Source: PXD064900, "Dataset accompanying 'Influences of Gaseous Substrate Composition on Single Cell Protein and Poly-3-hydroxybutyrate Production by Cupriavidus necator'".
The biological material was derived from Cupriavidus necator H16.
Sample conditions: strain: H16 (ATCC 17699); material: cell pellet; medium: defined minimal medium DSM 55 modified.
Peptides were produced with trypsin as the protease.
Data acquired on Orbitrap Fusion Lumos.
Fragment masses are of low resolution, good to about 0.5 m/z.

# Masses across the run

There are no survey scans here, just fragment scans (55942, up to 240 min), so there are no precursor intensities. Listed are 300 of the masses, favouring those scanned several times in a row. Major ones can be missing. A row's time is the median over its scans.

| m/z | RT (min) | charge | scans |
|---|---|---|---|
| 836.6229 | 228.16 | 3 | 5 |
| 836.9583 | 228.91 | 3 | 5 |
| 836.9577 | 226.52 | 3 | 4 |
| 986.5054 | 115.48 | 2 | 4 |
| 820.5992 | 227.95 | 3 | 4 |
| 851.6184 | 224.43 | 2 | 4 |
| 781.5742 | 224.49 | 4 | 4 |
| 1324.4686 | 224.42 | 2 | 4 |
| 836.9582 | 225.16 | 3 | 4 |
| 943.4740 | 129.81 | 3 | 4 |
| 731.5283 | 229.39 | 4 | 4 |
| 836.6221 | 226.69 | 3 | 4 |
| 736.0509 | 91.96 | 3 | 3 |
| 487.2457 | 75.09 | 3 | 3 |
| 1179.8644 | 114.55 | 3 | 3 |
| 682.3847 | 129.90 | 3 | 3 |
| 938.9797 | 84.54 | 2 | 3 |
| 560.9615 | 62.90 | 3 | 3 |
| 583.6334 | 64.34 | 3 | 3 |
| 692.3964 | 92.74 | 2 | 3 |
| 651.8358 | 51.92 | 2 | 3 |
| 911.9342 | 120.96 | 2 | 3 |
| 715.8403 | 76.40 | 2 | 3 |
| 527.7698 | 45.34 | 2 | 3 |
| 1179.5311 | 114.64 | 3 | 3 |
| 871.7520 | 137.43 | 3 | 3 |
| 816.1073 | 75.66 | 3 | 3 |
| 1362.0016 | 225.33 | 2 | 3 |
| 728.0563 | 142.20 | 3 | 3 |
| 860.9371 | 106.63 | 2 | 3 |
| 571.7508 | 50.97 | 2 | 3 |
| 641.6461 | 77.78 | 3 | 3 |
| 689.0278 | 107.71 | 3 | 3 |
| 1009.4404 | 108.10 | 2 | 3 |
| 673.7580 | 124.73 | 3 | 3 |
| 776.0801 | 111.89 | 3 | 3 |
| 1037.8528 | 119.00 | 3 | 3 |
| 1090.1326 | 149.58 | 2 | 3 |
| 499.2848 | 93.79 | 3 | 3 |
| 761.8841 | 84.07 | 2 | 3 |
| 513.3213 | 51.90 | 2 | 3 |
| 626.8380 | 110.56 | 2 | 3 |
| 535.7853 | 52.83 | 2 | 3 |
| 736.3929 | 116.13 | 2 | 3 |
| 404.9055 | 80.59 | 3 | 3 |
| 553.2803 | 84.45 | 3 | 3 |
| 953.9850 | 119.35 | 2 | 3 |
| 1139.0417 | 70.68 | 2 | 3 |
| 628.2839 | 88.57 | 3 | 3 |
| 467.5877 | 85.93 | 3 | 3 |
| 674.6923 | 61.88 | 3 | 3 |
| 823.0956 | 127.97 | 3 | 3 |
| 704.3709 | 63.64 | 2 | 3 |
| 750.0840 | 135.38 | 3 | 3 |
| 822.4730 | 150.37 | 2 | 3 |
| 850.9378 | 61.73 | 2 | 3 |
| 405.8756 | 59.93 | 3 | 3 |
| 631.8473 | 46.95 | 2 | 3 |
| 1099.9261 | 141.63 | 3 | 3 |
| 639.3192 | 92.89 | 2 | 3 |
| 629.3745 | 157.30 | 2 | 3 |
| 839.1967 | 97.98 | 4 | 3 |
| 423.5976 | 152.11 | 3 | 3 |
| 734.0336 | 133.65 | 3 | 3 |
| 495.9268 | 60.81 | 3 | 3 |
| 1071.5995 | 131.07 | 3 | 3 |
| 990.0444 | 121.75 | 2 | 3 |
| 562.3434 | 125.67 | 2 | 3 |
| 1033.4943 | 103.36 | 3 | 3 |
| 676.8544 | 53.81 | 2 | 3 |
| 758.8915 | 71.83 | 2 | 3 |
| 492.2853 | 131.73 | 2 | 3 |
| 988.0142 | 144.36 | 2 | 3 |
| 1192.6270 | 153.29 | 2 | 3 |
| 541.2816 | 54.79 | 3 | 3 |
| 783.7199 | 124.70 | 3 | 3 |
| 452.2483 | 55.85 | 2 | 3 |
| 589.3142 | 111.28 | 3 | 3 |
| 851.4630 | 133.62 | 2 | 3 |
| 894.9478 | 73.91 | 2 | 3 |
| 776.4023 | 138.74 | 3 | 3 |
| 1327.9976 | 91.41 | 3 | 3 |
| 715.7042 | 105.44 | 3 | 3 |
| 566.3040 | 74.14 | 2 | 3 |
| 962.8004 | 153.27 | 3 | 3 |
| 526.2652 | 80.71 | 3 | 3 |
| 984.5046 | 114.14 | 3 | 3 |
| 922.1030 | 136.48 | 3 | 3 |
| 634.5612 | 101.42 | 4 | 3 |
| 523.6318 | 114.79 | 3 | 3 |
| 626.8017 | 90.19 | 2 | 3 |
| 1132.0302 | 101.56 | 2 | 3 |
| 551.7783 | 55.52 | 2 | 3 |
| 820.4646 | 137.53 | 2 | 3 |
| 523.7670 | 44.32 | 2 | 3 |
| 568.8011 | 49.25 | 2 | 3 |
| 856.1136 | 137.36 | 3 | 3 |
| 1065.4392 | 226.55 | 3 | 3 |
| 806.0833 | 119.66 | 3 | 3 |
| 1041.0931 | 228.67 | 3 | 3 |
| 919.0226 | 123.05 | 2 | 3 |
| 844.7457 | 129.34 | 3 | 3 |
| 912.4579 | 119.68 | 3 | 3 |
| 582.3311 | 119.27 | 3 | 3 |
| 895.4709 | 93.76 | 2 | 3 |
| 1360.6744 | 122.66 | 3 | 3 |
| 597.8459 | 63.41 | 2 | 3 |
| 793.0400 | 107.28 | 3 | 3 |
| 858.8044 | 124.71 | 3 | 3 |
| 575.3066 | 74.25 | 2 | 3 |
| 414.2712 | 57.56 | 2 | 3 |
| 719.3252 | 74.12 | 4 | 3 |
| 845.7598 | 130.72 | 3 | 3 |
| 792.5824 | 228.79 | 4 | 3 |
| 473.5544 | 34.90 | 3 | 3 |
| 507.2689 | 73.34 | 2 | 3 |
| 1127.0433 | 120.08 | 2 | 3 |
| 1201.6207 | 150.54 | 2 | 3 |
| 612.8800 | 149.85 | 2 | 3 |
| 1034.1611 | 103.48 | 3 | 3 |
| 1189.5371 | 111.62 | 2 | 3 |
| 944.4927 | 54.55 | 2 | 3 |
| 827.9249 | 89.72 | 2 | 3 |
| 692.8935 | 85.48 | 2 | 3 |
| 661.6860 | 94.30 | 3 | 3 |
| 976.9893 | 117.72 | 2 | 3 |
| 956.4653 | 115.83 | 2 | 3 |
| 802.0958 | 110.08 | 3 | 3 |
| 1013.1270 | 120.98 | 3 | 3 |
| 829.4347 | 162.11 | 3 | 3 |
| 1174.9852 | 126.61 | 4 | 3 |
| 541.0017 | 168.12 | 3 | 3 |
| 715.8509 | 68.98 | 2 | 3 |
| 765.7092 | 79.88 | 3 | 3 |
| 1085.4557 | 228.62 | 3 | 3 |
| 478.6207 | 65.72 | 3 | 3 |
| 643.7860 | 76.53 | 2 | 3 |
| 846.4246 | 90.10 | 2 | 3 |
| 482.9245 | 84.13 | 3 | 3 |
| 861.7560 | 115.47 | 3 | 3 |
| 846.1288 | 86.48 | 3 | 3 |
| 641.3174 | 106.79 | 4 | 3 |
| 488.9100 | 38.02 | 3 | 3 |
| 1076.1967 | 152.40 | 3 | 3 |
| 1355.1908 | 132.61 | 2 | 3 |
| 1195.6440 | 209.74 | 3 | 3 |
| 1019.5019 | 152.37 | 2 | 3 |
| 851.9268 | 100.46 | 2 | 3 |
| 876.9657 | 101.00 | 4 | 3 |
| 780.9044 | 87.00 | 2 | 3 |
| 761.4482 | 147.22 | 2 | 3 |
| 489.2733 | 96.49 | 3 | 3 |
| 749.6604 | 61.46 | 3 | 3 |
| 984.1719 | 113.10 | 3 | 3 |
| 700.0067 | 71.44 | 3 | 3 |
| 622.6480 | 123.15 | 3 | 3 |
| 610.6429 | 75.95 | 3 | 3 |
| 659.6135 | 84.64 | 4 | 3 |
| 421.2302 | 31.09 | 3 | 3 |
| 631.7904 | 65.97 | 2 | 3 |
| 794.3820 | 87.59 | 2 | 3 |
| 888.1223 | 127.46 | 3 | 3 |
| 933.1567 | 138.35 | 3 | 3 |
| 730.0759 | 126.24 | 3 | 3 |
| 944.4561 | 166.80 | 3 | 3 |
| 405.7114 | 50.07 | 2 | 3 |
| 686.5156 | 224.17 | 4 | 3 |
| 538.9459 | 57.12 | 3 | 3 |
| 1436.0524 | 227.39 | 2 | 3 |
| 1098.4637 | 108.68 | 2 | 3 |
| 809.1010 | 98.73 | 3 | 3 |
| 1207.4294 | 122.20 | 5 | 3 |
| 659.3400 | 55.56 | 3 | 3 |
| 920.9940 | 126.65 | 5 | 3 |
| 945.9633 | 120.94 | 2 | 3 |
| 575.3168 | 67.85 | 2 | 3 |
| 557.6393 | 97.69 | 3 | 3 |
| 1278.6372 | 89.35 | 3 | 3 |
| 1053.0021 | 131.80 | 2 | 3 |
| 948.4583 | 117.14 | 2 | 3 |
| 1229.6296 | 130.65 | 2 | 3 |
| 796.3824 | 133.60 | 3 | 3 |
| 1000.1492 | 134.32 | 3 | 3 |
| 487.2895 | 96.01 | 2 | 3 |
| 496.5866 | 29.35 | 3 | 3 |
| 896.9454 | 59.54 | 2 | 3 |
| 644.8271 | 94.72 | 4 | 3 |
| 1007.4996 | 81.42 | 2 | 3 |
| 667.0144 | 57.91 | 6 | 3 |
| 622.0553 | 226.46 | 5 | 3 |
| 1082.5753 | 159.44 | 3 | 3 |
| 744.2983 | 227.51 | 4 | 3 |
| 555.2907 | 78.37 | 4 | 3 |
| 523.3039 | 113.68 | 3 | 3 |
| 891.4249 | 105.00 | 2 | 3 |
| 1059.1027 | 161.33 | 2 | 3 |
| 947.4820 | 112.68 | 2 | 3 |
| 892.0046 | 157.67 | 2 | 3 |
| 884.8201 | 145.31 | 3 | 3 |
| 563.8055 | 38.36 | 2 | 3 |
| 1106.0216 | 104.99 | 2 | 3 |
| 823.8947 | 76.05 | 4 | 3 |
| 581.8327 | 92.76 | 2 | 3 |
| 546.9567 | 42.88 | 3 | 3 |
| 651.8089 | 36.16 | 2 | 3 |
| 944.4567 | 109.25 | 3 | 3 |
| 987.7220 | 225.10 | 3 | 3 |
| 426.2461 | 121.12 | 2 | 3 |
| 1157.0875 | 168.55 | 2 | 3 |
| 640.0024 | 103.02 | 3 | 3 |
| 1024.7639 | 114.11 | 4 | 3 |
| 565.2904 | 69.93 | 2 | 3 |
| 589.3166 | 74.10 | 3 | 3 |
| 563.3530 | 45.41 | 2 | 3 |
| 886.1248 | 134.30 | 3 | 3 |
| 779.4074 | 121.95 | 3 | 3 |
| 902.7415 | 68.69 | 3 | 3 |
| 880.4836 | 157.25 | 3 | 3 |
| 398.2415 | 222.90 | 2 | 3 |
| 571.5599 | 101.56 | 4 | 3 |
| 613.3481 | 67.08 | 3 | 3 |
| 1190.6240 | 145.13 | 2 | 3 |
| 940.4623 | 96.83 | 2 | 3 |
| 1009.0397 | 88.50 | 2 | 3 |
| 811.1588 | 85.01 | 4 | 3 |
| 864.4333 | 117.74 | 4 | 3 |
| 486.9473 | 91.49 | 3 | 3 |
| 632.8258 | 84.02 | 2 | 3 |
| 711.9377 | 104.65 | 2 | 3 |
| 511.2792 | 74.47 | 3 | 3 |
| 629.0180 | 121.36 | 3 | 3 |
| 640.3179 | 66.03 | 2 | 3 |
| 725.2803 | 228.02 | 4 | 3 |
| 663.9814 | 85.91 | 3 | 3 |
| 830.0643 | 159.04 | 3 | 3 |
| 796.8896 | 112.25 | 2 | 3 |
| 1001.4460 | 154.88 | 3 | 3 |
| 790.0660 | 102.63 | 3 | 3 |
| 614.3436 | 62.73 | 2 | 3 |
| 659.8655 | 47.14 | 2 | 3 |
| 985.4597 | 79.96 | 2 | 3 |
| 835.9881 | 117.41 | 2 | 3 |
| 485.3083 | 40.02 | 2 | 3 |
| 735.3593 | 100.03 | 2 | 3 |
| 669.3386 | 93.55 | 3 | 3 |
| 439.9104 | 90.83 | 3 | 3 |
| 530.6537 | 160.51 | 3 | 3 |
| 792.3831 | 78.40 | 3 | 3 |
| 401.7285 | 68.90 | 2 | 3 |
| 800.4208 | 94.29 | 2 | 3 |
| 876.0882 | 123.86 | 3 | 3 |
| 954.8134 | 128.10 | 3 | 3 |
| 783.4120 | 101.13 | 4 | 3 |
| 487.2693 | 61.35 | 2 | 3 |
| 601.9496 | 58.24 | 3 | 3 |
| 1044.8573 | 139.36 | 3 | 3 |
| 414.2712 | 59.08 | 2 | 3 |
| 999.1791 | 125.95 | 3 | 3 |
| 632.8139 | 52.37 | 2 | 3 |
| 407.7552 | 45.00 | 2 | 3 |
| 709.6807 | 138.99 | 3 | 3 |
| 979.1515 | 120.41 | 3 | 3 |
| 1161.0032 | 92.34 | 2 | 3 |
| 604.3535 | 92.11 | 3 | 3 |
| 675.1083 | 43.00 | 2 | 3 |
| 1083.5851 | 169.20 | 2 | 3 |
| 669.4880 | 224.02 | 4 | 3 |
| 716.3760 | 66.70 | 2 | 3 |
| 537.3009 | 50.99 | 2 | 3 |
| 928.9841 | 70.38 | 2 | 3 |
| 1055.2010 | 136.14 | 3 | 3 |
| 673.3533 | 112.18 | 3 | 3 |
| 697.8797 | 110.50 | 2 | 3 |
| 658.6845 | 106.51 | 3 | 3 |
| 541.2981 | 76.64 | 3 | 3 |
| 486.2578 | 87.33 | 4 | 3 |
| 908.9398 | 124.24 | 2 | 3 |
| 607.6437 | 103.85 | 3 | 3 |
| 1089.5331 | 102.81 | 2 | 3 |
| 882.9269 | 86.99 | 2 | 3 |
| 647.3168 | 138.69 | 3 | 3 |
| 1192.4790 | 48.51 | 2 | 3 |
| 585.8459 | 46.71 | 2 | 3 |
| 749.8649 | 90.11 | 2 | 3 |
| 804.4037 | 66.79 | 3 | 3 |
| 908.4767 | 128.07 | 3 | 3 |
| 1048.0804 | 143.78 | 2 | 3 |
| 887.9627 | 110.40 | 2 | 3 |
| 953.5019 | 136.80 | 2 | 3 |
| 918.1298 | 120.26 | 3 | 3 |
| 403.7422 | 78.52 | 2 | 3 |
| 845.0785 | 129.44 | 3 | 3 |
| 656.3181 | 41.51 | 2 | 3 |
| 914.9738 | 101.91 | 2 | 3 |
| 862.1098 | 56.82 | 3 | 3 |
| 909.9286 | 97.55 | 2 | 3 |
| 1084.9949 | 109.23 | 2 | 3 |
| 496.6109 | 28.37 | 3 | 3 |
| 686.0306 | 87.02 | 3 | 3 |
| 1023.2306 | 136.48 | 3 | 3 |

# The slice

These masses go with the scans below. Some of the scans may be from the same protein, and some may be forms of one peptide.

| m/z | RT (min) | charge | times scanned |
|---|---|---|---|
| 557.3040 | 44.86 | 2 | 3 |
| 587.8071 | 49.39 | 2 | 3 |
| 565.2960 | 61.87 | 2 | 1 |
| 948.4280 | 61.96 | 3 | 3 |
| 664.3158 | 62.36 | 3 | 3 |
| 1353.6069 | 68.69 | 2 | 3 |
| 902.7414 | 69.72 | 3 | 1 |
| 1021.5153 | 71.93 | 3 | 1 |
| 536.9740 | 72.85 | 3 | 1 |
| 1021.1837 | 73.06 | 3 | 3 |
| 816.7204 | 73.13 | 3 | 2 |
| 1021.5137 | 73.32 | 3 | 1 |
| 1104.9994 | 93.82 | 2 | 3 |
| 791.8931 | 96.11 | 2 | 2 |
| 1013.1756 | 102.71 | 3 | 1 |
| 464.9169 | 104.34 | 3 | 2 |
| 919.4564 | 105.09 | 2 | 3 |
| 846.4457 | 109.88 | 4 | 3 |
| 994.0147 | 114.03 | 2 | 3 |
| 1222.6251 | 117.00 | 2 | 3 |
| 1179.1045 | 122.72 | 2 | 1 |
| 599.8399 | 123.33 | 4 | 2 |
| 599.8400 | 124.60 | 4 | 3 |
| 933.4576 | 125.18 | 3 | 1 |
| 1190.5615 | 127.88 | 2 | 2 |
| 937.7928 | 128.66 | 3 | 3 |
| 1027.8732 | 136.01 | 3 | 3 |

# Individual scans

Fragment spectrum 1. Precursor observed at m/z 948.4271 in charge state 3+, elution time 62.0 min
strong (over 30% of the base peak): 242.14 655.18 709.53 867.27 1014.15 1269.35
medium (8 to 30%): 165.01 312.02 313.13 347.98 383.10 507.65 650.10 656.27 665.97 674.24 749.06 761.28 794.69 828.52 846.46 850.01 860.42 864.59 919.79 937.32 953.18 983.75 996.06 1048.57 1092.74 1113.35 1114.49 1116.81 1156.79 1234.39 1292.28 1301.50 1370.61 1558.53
Peptide matches: {"LQAAM[+15.9949]EEAQGAEGGNSGIVM[+15.9949]PDGSQARH": "90%"}
From: Protein-export protein SecB (secB, Q0KET5)
Annotation: 242.14 (b2+); 312.02 (y2+); 313.13 (b3+); 383.10 (y3+); 507.65 (y9++); 655.18 (y6+); 656.27 (y6+ M+1); 761.28 (a7+); 860.42 (b8+); 864.59 (y17++); 867.27 (y8+); 919.79 (y19-NH3++ or y19-H2O++); 1014.15 (y9+); 1092.74 (y22++); 1113.35 (y10+); 1114.49 (y10+ M+1); 1156.79 (y23++); 1301.50 (y26++); 1370.61 (y13+)

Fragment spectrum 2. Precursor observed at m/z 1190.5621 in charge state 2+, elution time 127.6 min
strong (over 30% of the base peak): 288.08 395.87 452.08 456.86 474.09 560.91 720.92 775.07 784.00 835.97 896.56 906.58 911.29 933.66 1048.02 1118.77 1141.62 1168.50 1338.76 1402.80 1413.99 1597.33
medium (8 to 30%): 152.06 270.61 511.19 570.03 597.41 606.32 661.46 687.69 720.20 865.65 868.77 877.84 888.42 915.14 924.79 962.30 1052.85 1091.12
Peptide matches: {"M[+15.9949]NDTQLFIDETPALNPM[+15.9949]ELR": "90%"}
From: Replicative DNA helicase (dnaB, Q0K9E9)
Annotation: 288.08 (y2+); 606.32 (b5+); 661.46 (y5+); 888.42 (y7+); 962.30 (b8-NH3+)

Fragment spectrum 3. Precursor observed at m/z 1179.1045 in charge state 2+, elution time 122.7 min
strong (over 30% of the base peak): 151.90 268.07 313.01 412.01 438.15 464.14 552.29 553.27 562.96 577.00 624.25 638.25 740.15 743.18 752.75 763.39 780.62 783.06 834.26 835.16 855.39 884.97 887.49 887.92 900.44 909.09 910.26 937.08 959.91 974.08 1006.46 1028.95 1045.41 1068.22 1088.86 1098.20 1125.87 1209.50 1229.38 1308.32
Peptide matches: {"LTALGAAADAPPVPDYPIAYDAGK": "90%"}
From: Nitronate monooxygenase (H16_B1763, Q0K0C9)
Annotation: 268.07 (b3-H2O+); 438.15 (b5-H2O+); 553.27 (y5+); 624.25 (y6+); 834.26 (y8+); 855.39 (b10+); 1209.50 (y11+); 1308.32 (y12+)

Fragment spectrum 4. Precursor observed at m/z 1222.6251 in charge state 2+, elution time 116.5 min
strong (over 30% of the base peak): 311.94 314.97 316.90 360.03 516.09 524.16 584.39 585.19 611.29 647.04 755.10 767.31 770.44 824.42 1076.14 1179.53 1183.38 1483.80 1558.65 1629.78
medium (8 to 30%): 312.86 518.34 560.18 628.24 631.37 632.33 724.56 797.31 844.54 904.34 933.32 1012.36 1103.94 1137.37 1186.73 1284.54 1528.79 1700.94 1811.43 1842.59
Peptide matches: {"ISTGATAAAAAPAEAQTTVENFVPR": "90%"}
From: Outer membrane protein assembly factor BamE (bamE, Q0K704)
Annotation: 518.34 (y4+); 584.39 (b7-H2O+); 632.33 (y5+); 797.31 (b10-H2O+); 1183.38 (b14+); 1483.80 (b17+); 1558.65 (y14+); 1629.78 (y15+); 1700.94 (y16+)

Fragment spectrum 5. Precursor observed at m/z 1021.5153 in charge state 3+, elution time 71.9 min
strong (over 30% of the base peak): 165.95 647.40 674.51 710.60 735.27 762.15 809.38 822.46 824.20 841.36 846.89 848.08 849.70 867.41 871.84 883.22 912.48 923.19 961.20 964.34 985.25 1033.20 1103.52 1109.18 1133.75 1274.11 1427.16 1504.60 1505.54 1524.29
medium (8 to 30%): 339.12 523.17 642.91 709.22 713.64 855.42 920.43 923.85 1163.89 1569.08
Peptide matches: {"QAQQPEAAPAPAASPAAPTEAAAPAQAPKPAAN selected as M+1": "25%"}
From: Outer membrane protein assembly factor BamE (bamE, Q0K704), if the peptide is right
Annotation: 824.20 (b8+ or y18++); 867.41 (y9+); 964.34 (y10+); 1133.75 (b25++); 1504.60 (y16+); 1505.54 (y16+ M+1)

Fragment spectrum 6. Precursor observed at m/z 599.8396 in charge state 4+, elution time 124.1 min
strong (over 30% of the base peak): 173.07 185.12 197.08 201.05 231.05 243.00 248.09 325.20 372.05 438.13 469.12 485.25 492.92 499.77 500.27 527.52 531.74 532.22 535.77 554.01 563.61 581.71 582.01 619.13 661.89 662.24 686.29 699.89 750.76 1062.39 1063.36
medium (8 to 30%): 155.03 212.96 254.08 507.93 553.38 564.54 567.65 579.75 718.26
Peptide matches: {"EAVIEEIIKPVLPAEM[+15.9949]LKETK": "90%"}
From: S-adenosylmethionine synthase (metK, Q0KF39)
Annotation: 173.07 (a2+); 201.05 (b2+); 248.09 (y2+); 579.75 (y10-NH3++ or y10-H2O++); 619.13 (y16+++); 662.24 (y17+++); 686.29 (y12++); 699.89 (y18+++); 750.76 (y13++ or b20+++); 1062.39 (y9+); 1063.36 (y9+ M+1)

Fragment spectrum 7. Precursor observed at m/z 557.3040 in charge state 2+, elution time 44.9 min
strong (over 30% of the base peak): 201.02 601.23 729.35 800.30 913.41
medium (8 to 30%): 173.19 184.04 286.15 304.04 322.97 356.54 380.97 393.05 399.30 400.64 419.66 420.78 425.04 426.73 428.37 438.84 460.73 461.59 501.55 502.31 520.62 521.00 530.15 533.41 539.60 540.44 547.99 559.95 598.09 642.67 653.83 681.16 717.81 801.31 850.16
Peptide matches: {"AEIAQAGQGIR": "99%"}
From: D-beta-hydroxybutyrate dehydrogenase (hbdH1, Q9X6U2)
Annotation: 201.02 (b2+); 286.15 (a3+); 400.64 (y8++); 530.15 (y5+); 601.23 (y6+); 729.35 (y7+); 800.30 (y8+); 801.31 (y8+ M+1); 913.41 (y9+)

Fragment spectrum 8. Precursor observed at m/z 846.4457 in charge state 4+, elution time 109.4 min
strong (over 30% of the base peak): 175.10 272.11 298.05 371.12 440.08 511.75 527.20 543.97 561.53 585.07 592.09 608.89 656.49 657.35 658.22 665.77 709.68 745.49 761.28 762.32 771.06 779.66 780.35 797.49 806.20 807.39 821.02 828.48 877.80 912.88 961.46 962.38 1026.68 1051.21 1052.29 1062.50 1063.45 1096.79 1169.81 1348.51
Peptide matches: {"ALKDQTPGKISTGATAAAAAPAEAQTTVENFVPR": "90%"}
From: Outer membrane protein assembly factor BamE (bamE, Q0K704)
Annotation: 175.10 (y1+); 272.11 (y2+); 371.12 (y3+); 761.28 (y6+); 771.06 (b16++); 806.20 (b17++); 912.88 (b20++); 961.46 (y8+); 1062.50 (y9+); 1063.45 (y9+ M+1)

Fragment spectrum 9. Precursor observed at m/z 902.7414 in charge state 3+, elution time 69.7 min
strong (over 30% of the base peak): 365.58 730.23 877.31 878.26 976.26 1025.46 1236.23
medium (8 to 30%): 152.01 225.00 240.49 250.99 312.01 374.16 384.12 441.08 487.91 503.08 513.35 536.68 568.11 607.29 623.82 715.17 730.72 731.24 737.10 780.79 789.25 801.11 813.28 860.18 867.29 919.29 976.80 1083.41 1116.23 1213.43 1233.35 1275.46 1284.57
Relative to scan 1, the neutral mass is about 137.06 Da lighter. Moved by the same mass: that scan's y8+ to 730.23 (y7+ here), y9+ to 877.31 (y8+ here), y10+ to 976.26 (y9+ here).
Peptide matches: {"LQAAM[+15.9949]EEAQGAEGGNSGIVM[+15.9949]PDGSQAR": "90%"}
From: Protein-export protein SecB (secB, Q0KET5)
Annotation: 225.00 (b2-NH3+); 365.58 (y7++); 374.16 (y3+); 384.12 (b4+); 730.23 (y7+); 737.10 (b15++); 780.79 (b16++); 789.25 (b7+); 877.31 (y8+); 878.26 (y8+ M+1); 976.26 (y9+); 1116.23 (b11+); 1233.35 (y12+ or y25++); 1284.57 (b13-H2O+)

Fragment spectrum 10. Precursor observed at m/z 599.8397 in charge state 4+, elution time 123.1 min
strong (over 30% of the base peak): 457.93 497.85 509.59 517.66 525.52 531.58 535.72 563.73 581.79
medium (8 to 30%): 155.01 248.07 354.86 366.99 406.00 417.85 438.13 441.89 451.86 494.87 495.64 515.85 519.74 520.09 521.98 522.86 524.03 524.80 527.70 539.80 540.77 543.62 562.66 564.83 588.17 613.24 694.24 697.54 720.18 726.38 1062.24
Peptide matches: {"EAVIEEIIKPVLPAEM[+15.9949]LKETK": "60%"}
From: S-adenosylmethionine synthase (metK, Q0KF39), if the peptide is right
Annotation: 248.07 (y2+); 457.93 (y12+++); 588.17 (y10++)

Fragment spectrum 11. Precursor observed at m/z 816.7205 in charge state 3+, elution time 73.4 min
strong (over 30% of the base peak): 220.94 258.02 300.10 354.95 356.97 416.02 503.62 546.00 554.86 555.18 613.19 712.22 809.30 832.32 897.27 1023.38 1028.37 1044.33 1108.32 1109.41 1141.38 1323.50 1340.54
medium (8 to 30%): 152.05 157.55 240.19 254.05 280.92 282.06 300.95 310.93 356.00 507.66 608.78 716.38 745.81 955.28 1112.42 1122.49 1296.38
Peptide matches: {"EQADSGRPTVVAEPDSPVAGM[+15.9949]YR": "60%"}
From: Iron-sulfur cluster carrier protein (mrp, Q0K7K2), if the peptide is right
Annotation: 258.02 (b2+); 554.86 (y10++); 613.19 (y5+); 712.22 (y6+); 809.30 (y7+); 1023.38 (b10-H2O+); 1108.32 (y10+); 1109.41 (y10+ M+1); 1122.49 (b11-H2O+); 1340.54 (b13+)

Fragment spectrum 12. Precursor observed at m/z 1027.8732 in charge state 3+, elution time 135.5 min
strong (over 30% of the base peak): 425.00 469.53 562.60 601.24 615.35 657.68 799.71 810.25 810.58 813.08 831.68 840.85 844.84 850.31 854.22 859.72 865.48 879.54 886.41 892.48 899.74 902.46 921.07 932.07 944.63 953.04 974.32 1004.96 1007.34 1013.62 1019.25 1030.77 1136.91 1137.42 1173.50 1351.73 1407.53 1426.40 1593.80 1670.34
Peptide matches: {"ALAAQGANIIVNGFGDADAAKAEIAQAGQGIR": "60%"}
From: D-beta-hydroxybutyrate dehydrogenase (hbdH1, Q9X6U2), if the peptide is right
Annotation: 562.60 (y17+++); 601.24 (y6+); 810.58 (b9+); 850.31 (b18++); 921.07 (b20++); 1030.77 (y21++); 1136.91 (y23++ or b12+)

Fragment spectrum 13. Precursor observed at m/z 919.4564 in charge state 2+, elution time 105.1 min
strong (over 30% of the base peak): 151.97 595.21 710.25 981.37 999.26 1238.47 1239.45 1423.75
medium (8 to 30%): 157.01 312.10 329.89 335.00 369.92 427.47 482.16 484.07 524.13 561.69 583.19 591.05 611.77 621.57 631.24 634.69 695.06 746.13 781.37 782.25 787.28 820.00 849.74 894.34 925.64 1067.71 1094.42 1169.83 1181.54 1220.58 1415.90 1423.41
Peptide matches: {"VNGGSNAGSLSLADLGSYR": "99%"}
From: Glutathione hydrolase proenzyme (ggt, Q0KCN2)
Annotation: 157.01 (y1-H2O+); 482.16 (y4+); 583.19 (b7-NH3+); 595.21 (y5+); 710.25 (y6+); 781.37 (y7+); 894.34 (y8+); 981.37 (y9+); 1094.42 (y10+); 1181.54 (y11+); 1220.58 (y12-H2O+); 1238.47 (y12+); 1239.45 (y12+ M+1); 1423.75 (y14+)

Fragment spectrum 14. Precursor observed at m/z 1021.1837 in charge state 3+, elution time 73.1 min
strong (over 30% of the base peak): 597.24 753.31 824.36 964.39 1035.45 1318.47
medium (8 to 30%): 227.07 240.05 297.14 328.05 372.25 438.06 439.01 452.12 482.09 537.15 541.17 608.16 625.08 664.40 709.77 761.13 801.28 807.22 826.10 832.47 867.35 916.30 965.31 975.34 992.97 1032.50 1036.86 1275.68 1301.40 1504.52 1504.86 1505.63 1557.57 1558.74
Peptide matches: {"QAQQPEAAPAPAASPAAPTEAAAPAQAPKPAAN": "90%"}
From: Outer membrane protein assembly factor BamE (bamE, Q0K704)
Annotation: 328.05 (b3+); 372.25 (y4+); 438.06 (b4-H2O+); 482.09 (y5-H2O+); 597.24 (y6+); 753.31 (b7+ or y16++); 807.22 (b8-NH3+); 824.36 (b8+ or y18++); 867.35 (y9+); 916.30 (y20++); 964.39 (y10+); 965.31 (y10+ M+1); 975.34 (b10-NH3+); 1035.45 (y11+); 1301.40 (b14-NH3+); 1318.47 (b14+); 1504.52 (y16+); 1557.57 (b17+); 1558.74 (y17-NH3+)

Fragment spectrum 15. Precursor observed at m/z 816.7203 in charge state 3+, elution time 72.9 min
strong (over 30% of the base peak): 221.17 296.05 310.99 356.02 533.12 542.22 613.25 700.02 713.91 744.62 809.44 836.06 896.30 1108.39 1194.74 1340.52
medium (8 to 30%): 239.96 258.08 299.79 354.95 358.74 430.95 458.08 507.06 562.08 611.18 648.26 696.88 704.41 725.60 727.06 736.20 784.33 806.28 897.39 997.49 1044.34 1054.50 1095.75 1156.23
Peptide matches: {"EQADSGRPTVVAEPDSPVAGM[+15.9949]YR": "90%"}
From: Iron-sulfur cluster carrier protein (mrp, Q0K7K2)
Annotation: 239.96 (b2-H2O+); 258.08 (b2+); 542.22 (y4+); 613.25 (y5+); 704.41 (y13++); 809.44 (y7+); 896.30 (y8+); 897.39 (y8+ M+1); 1108.39 (y10+); 1340.52 (b13+)

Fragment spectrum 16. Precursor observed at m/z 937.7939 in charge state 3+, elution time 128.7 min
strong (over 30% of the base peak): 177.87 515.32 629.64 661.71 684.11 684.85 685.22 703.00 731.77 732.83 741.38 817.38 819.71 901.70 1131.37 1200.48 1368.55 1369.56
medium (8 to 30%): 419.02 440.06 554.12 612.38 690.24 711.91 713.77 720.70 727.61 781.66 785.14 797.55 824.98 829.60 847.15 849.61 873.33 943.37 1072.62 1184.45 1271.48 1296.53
Peptide matches: {"FATSDPAPGTEGIAGAPAGAEEDAIGALVR": "75%", "FATSDPAPGNDGIAGAPAGAEEDAIGALVR selected as M+1": "15%"}
Annotation, taking the likeliest candidate: 515.32 (y5+); 685.22 (y14++); 690.24 (b7+); 713.77 (b16-H2O++ or b16-NH3++); 720.70 (y15++); 797.55 (b18-H2O++); 943.37 (y9+); 1072.62 (y10+); 1131.37 (b12+); 1200.48 (y12+); 1271.48 (y13+); 1368.55 (y14+); 1369.56 (y14+ M+1)

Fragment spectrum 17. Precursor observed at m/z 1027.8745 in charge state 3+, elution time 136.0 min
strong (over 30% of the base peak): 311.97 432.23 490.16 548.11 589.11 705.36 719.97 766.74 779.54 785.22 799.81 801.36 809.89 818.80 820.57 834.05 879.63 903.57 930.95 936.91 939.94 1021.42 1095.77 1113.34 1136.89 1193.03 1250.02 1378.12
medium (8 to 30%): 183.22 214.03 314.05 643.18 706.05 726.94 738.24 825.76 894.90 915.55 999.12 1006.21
Peptide matches: {"ALAAQGANIIVNGFGDADAAKAEIAQAGQGIR": "60%"}
From: D-beta-hydroxybutyrate dehydrogenase (hbdH1, Q9X6U2), if the peptide is right
Annotation: 785.22 (y16++); 834.05 (y25+++ or y17-H2O++); 1113.34 (y11+); 1136.89 (y23++); 1193.03 (y24++); 1250.02 (y25++); 1378.12 (y28++)

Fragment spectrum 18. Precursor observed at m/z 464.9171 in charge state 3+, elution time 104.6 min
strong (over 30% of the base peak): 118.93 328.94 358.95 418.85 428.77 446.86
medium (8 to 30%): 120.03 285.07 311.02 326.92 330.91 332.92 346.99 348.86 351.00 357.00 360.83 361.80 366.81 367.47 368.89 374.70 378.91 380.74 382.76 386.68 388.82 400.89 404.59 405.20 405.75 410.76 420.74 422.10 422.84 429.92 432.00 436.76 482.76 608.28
Peptide matches: {"DLKDVTLADFAGK": "90%"}
From: Thiol peroxidase (tpx, Q0K6X1)
Annotation: 328.94 (a3+); 357.00 (b3+); 422.10 (y4+); 428.77 (b8++); 608.28 (y6+)

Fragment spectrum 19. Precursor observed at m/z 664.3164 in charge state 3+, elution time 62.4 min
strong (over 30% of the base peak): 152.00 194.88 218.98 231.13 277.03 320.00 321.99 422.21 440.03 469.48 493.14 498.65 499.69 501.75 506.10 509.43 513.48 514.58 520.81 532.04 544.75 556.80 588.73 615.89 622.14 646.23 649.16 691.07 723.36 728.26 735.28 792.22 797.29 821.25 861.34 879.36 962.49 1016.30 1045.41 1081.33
Peptide matches: {"GHQVAEIEM[+15.9949]TSGTQAIM[+15.9949]R": "99%"}
From: Glutathione hydrolase proenzyme (ggt, Q0KCN2)
Annotation: 194.88 (b2+); 321.99 (y2+); 422.21 (b4+); 493.14 (b5+); 506.10 (y4+); 556.80 (b10++); 622.14 (b6+); 735.28 (y6+ or b7+); 792.22 (y7+); 879.36 (y8+)

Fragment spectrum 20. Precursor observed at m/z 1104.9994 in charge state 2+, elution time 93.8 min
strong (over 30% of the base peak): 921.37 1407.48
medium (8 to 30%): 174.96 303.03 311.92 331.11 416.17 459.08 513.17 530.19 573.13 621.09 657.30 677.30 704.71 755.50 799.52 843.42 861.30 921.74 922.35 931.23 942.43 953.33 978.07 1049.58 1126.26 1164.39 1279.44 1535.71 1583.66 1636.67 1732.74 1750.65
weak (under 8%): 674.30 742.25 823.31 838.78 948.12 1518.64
Peptide matches: {"SDQQNTQQDDQPFFNIQR": "99%"}
From: Protein-export protein SecB (secB, Q0KET5)
Annotation: 174.96 (y1+ or a2+); 303.03 (y2+ or a3+); 331.11 (b3+); 416.17 (y3+); 459.08 (b4+); 513.17 (y4-NH3+); 530.19 (y4+); 573.13 (b5+); 657.30 (b6-NH3+); 674.30 (b6+); 677.30 (y5+); 704.71 (y11++); 921.37 (y7+); 1049.58 (y8+); 1164.39 (y9+); 1279.44 (y10+); 1407.48 (y11+); 1518.64 (y12-NH3+); 1535.71 (y12+); 1636.67 (y13+); 1732.74 (y14-H2O+); 1750.65 (y14+)

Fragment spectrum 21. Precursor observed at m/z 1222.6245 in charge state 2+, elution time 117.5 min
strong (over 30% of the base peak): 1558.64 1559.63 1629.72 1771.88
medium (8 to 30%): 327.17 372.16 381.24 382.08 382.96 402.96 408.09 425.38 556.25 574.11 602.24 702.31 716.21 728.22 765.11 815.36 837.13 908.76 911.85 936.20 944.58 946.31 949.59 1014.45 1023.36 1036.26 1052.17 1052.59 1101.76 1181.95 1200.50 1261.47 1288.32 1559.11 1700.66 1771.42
The same precursor as scan 4. The peaks in common include scan 4's y14+, y15+ and y16+.
Peptide matches: {"ISTGATAAAAAPAEAQTTVENFVPR": "90%"}
From: Outer membrane protein assembly factor BamE (bamE, Q0K704)
Annotation: 574.11 (a7+); 602.24 (b7+); 716.21 (a9+); 815.36 (b10+); 1261.47 (y11+); 1558.64 (y14+); 1629.72 (y15+); 1700.66 (y16+); 1771.88 (y17+)

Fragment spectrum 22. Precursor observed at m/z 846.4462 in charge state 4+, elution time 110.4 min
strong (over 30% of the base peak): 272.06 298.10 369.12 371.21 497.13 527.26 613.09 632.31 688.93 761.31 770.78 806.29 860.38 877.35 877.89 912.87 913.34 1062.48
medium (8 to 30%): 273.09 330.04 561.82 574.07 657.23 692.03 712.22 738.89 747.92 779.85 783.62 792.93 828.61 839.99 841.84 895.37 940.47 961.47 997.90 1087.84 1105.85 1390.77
The same precursor as scan 8. Recurring here: scan 8's b16++, b17++, b20++, y2+, y3+, y6+, y8+ and y9+.
Peptide matches: {"ALKDQTPGKISTGATAAAAAPAEAQTTVENFVPR": "90%"}
From: Outer membrane protein assembly factor BamE (bamE, Q0K704)
Annotation: 272.06 (y2+); 371.21 (y3+); 527.26 (b10++); 632.31 (y5+); 657.23 (b6+); 761.31 (y6+); 770.78 (b16++); 779.85 (y14++); 806.29 (b17++); 860.38 (y7+); 877.89 (b19++); 912.87 (b20++); 961.47 (y8+); 1062.48 (y9+); 1390.77 (y12+)

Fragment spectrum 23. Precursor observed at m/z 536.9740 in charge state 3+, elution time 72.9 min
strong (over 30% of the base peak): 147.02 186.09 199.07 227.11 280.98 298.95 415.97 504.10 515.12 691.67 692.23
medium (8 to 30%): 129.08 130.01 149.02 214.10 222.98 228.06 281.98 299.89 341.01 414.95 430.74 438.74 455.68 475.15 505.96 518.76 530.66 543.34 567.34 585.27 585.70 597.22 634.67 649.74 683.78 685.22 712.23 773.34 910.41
Peptide matches: {"IINVASTHGLVASAQK": "99%"}
From: D-beta-hydroxybutyrate dehydrogenase (hbdH1, Q9X6U2)
Annotation: 147.02 (y1+); 199.07 (a2+); 227.11 (b2+); 341.01 (b3+); 455.68 (y9++); 504.10 (y5+); 585.70 (y12++); 634.67 (y13++); 691.67 (y14++); 773.34 (y8+); 910.41 (y9+)

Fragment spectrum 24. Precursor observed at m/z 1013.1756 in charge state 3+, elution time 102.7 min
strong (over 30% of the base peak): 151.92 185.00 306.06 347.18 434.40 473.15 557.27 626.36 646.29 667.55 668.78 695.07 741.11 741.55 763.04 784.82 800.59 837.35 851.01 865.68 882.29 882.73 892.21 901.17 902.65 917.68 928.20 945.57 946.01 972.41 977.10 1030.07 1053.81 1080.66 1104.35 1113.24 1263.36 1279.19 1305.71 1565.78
Peptide matches: no reliable match

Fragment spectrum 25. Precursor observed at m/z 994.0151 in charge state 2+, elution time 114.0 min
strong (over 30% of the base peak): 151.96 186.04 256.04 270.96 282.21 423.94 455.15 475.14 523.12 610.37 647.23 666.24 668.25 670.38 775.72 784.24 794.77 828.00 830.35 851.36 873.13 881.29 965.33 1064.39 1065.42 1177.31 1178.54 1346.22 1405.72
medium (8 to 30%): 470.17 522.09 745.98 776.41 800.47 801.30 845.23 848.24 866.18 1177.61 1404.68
Peptide matches: {"ALAAQGANIIVNGFGDADAAK": "99%"}
From: D-beta-hydroxybutyrate dehydrogenase (hbdH1, Q9X6U2)
Annotation: 256.04 (b3+); 455.15 (b5+); 475.14 (y5+); 647.23 (y7+); 776.41 (y8-H2O+); 851.36 (y9+); 866.18 (y18++); 965.33 (y10+); 1064.39 (y11+); 1065.42 (y11+ M+1); 1177.31 (y12+); 1404.68 (y14+); 1405.72 (y14+ M+1)

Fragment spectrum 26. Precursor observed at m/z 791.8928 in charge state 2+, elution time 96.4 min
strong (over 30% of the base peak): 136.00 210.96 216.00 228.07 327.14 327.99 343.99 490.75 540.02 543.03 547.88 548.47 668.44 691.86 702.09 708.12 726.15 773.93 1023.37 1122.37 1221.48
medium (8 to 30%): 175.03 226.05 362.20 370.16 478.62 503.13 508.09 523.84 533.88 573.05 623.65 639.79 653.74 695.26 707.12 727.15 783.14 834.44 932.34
Peptide matches: {"DM[+15.9949]TSKFPSIVVQNT": "55%"}
From: Iron-sulfur cluster carrier protein (mrp, Q0K7K2), if the peptide is right
Annotation: 362.20 (y3+); 708.12 (b6-H2O+); 726.15 (b6+); 727.15 (b6+ M+1); 1023.37 (b9+); 1122.37 (b10+); 1221.48 (b11+)

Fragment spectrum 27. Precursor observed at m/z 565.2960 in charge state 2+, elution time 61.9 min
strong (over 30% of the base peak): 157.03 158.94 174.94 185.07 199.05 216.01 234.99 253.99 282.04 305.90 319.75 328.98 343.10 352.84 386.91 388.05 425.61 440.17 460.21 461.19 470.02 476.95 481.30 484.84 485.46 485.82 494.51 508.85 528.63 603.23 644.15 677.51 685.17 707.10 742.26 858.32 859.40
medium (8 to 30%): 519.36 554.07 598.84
Peptide matches: {"ALSAAITDPDR": "95%"}
From: 3-Demethylubiquinone-9 3-methyltransferase (H16_A1649, Q0KB40)
Annotation: 157.03 (a2+ or y1-H2O+); 174.94 (y1+); 185.07 (b2+); 343.10 (b4+); 603.23 (y5+); 858.32 (y8+)

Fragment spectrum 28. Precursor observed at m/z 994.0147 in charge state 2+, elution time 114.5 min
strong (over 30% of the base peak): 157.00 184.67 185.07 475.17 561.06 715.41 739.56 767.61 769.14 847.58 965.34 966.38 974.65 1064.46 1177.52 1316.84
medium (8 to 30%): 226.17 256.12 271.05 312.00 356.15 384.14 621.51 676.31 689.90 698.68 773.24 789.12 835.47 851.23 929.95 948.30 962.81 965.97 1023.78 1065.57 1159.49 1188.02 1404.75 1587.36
The same precursor as scan 25. Recurring here: that scan's b3+, y5+, y9+, y10+, y11+, y12+ and y14+.
Peptide matches: {"ALAAQGANIIVNGFGDADAAK": "90%"}
From: D-beta-hydroxybutyrate dehydrogenase (hbdH1, Q9X6U2)
Annotation: 157.00 (a2+); 185.07 (b2+); 256.12 (b3+); 271.05 (y3-H2O+); 475.17 (y5+); 851.23 (y9+); 948.30 (y10-NH3+); 965.34 (y10+); 1064.46 (y11+); 1065.57 (y11+ M+1); 1159.49 (y12-H2O+); 1177.52 (y12+); 1404.75 (y14+)

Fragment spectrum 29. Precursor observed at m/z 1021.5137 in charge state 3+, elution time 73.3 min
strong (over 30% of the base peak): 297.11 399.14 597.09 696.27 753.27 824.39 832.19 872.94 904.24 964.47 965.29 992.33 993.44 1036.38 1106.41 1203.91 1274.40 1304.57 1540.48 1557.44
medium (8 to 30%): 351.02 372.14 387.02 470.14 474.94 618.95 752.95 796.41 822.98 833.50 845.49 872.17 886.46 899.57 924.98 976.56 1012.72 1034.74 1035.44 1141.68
Peptide matches: {"QAQQPEAAPAPAASPAAPTEAAAPAQAPKPAAN selected as M+1": "65%"}
From: Outer membrane protein assembly factor BamE (bamE, Q0K704), if the peptide is right
Annotation: 372.14 (y4+); 597.09 (y6+); 752.95 (y16++); 796.41 (y8+); 824.39 (b8+ or y18++); 872.94 (y19++); 904.24 (b9-NH3+); 964.47 (y10+); 965.29 (y10+ M+1); 992.33 (b10+); 993.44 (b10+ M+1); 1035.44 (y11+); 1106.41 (y12+); 1557.44 (b17+)

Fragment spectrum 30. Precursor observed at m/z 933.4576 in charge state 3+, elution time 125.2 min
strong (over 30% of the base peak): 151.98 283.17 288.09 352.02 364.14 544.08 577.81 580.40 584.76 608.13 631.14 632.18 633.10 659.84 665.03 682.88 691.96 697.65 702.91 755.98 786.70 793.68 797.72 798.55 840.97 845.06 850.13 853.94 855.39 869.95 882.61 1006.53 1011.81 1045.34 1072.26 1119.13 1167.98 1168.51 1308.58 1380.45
Peptide matches: {"GFM[+15.9949]LNNQLTDFSFVPSENGKPVANR": "60%"}
From: Glutathione hydrolase proenzyme (ggt, Q0KCN2), if the peptide is right
Annotation: 352.02 (b3+); 702.91 (y19+++); 855.39 (y8+); 882.61 (y16++); 1167.98 (y21++); 1168.51 (y11+)

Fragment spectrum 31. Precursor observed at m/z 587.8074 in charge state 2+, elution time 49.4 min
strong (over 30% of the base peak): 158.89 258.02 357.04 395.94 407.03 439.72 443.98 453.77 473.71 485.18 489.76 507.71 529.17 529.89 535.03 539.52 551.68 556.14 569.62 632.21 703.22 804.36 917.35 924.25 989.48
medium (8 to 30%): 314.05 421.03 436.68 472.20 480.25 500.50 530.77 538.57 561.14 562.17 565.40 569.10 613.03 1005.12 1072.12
Peptide matches: {"SAVLTAAQEER": "99%"}
From: ParB/RepB/Spo0J family partition protein (parB, Q7WWW7)
Annotation: 158.89 (b2+); 258.02 (b3+); 472.20 (b5+); 561.14 (y4+); 632.21 (y5+); 703.22 (y6+); 804.36 (y7+); 917.35 (y8+)

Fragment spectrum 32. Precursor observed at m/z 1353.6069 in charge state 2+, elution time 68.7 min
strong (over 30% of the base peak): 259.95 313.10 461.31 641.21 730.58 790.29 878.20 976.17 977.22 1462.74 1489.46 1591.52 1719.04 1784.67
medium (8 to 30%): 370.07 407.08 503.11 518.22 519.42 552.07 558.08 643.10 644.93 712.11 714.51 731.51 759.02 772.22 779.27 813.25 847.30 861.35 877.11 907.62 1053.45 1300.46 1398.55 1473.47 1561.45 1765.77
Same neutral mass as scan 9, in a different charge state. Recurring here: scan 9's y7+, y8+ and y9+.
Peptide matches: {"LQAAM[+15.9949]EEAQGAEGGNSGIVM[+15.9949]PDGSQAR": "90%"}
From: Protein-export protein SecB (secB, Q0KET5)
Annotation: 313.10 (b3+); 461.31 (y4+); 503.11 (a5+); 518.22 (y5+); 643.10 (b6-NH3+); 730.58 (y7+); 772.22 (b7-NH3+); 877.11 (y8+); 976.17 (y9+); 1473.47 (b15+); 1719.04 (y18+)

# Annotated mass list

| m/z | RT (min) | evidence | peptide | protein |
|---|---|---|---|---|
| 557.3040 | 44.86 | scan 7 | AEIAQAGQGIR | hbdH1 |
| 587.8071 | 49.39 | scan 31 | SAVLTAAQEER | parB |
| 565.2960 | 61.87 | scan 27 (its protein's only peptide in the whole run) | ALSAAITDPDR | 3-Demethylubiquinone-9 3-methyltransferase (Q0KB40) (rests on one peptide) |
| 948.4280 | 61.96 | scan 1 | LQAAM[+15.9949]EEAQGAEGGNSGIVM[+15.9949]PDGSQARH | secB |
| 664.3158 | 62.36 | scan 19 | GHQVAEIEM[+15.9949]TSGTQAIM[+15.9949]R | ggt |
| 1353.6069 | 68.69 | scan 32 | LQAAM[+15.9949]EEAQGAEGGNSGIVM[+15.9949]PDGSQAR | secB |
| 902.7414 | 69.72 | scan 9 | LQAAM[+15.9949]EEAQGAEGGNSGIVM[+15.9949]PDGSQAR | secB |
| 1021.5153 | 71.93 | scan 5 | QAQQPEAAPAPAASPAAPTEAAAPAQAPKPAAN selected as M+1 (only a guess) | bamE, if the peptide is right |
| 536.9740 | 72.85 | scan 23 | IINVASTHGLVASAQK | hbdH1 |
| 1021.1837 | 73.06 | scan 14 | QAQQPEAAPAPAASPAAPTEAAAPAQAPKPAAN | bamE |
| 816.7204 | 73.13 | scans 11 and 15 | EQADSGRPTVVAEPDSPVAGM[+15.9949]YR | mrp |
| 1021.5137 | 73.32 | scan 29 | QAQQPEAAPAPAASPAAPTEAAAPAQAPKPAAN selected as M+1 (uncertain) | bamE, if the peptide is right |
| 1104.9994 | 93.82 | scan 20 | SDQQNTQQDDQPFFNIQR | secB |
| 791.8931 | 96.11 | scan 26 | DM[+15.9949]TSKFPSIVVQNT (uncertain) | mrp, if the peptide is right |
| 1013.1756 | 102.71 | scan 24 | not assigned | - |
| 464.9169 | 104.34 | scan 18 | DLKDVTLADFAGK | tpx |
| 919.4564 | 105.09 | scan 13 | VNGGSNAGSLSLADLGSYR | ggt |
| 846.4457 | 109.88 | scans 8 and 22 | ALKDQTPGKISTGATAAAAAPAEAQTTVENFVPR | bamE |
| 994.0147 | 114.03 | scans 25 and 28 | ALAAQGANIIVNGFGDADAAK | hbdH1 |
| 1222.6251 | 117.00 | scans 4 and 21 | ISTGATAAAAAPAEAQTTVENFVPR | bamE |
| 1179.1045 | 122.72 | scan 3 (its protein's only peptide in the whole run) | LTALGAAADAPPVPDYPIAYDAGK | Nitronate monooxygenase (Q0K0C9) (rests on one peptide) |
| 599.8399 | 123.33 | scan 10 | EAVIEEIIKPVLPAEM[+15.9949]LKETK (uncertain) | metK, if the peptide is right |
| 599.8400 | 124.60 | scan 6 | EAVIEEIIKPVLPAEM[+15.9949]LKETK | metK |
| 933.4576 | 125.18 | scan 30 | GFM[+15.9949]LNNQLTDFSFVPSENGKPVANR (uncertain) | ggt, if the peptide is right |
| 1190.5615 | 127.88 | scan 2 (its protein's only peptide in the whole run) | M[+15.9949]NDTQLFIDETPALNPM[+15.9949]ELR | dnaB (rests on one peptide) |
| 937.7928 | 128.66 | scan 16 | FATSDPAPGTEGIAGAPAGAEEDAIGALVR (uncertain) | - |
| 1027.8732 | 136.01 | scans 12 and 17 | ALAAQGANIIVNGFGDADAAKAEIAQAGQGIR (uncertain) | hbdH1, if the peptide is right |

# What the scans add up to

- Scans 1, 9, 20 and 32: 3 peptides of Protein-export protein SecB (secB, Q0KET5). These scans cover residues 2-19 and 145-172 of its 172 residues.
- Scans 4, 8, 14, 21 and 22: 3 peptides of Outer membrane protein assembly factor BamE (bamE, Q0K704). These scans cover residues 141-207 of its 207 residues. Scans 5 and 29 may belong here too.
- Scans 7, 23, 25 and 28: 3 peptides of D-beta-hydroxybutyrate dehydrogenase (hbdH1, Q9X6U2). These scans cover residues 23-54 and 135-150 of its 258 residues. Scans 12 and 17 may belong here too.
- Scans 13 and 19: 2 peptides of Glutathione hydrolase proenzyme (ggt, Q0KCN2). These scans cover residues 278-296 and 584-601 of its 626 residues. Scan 30 may belong here too.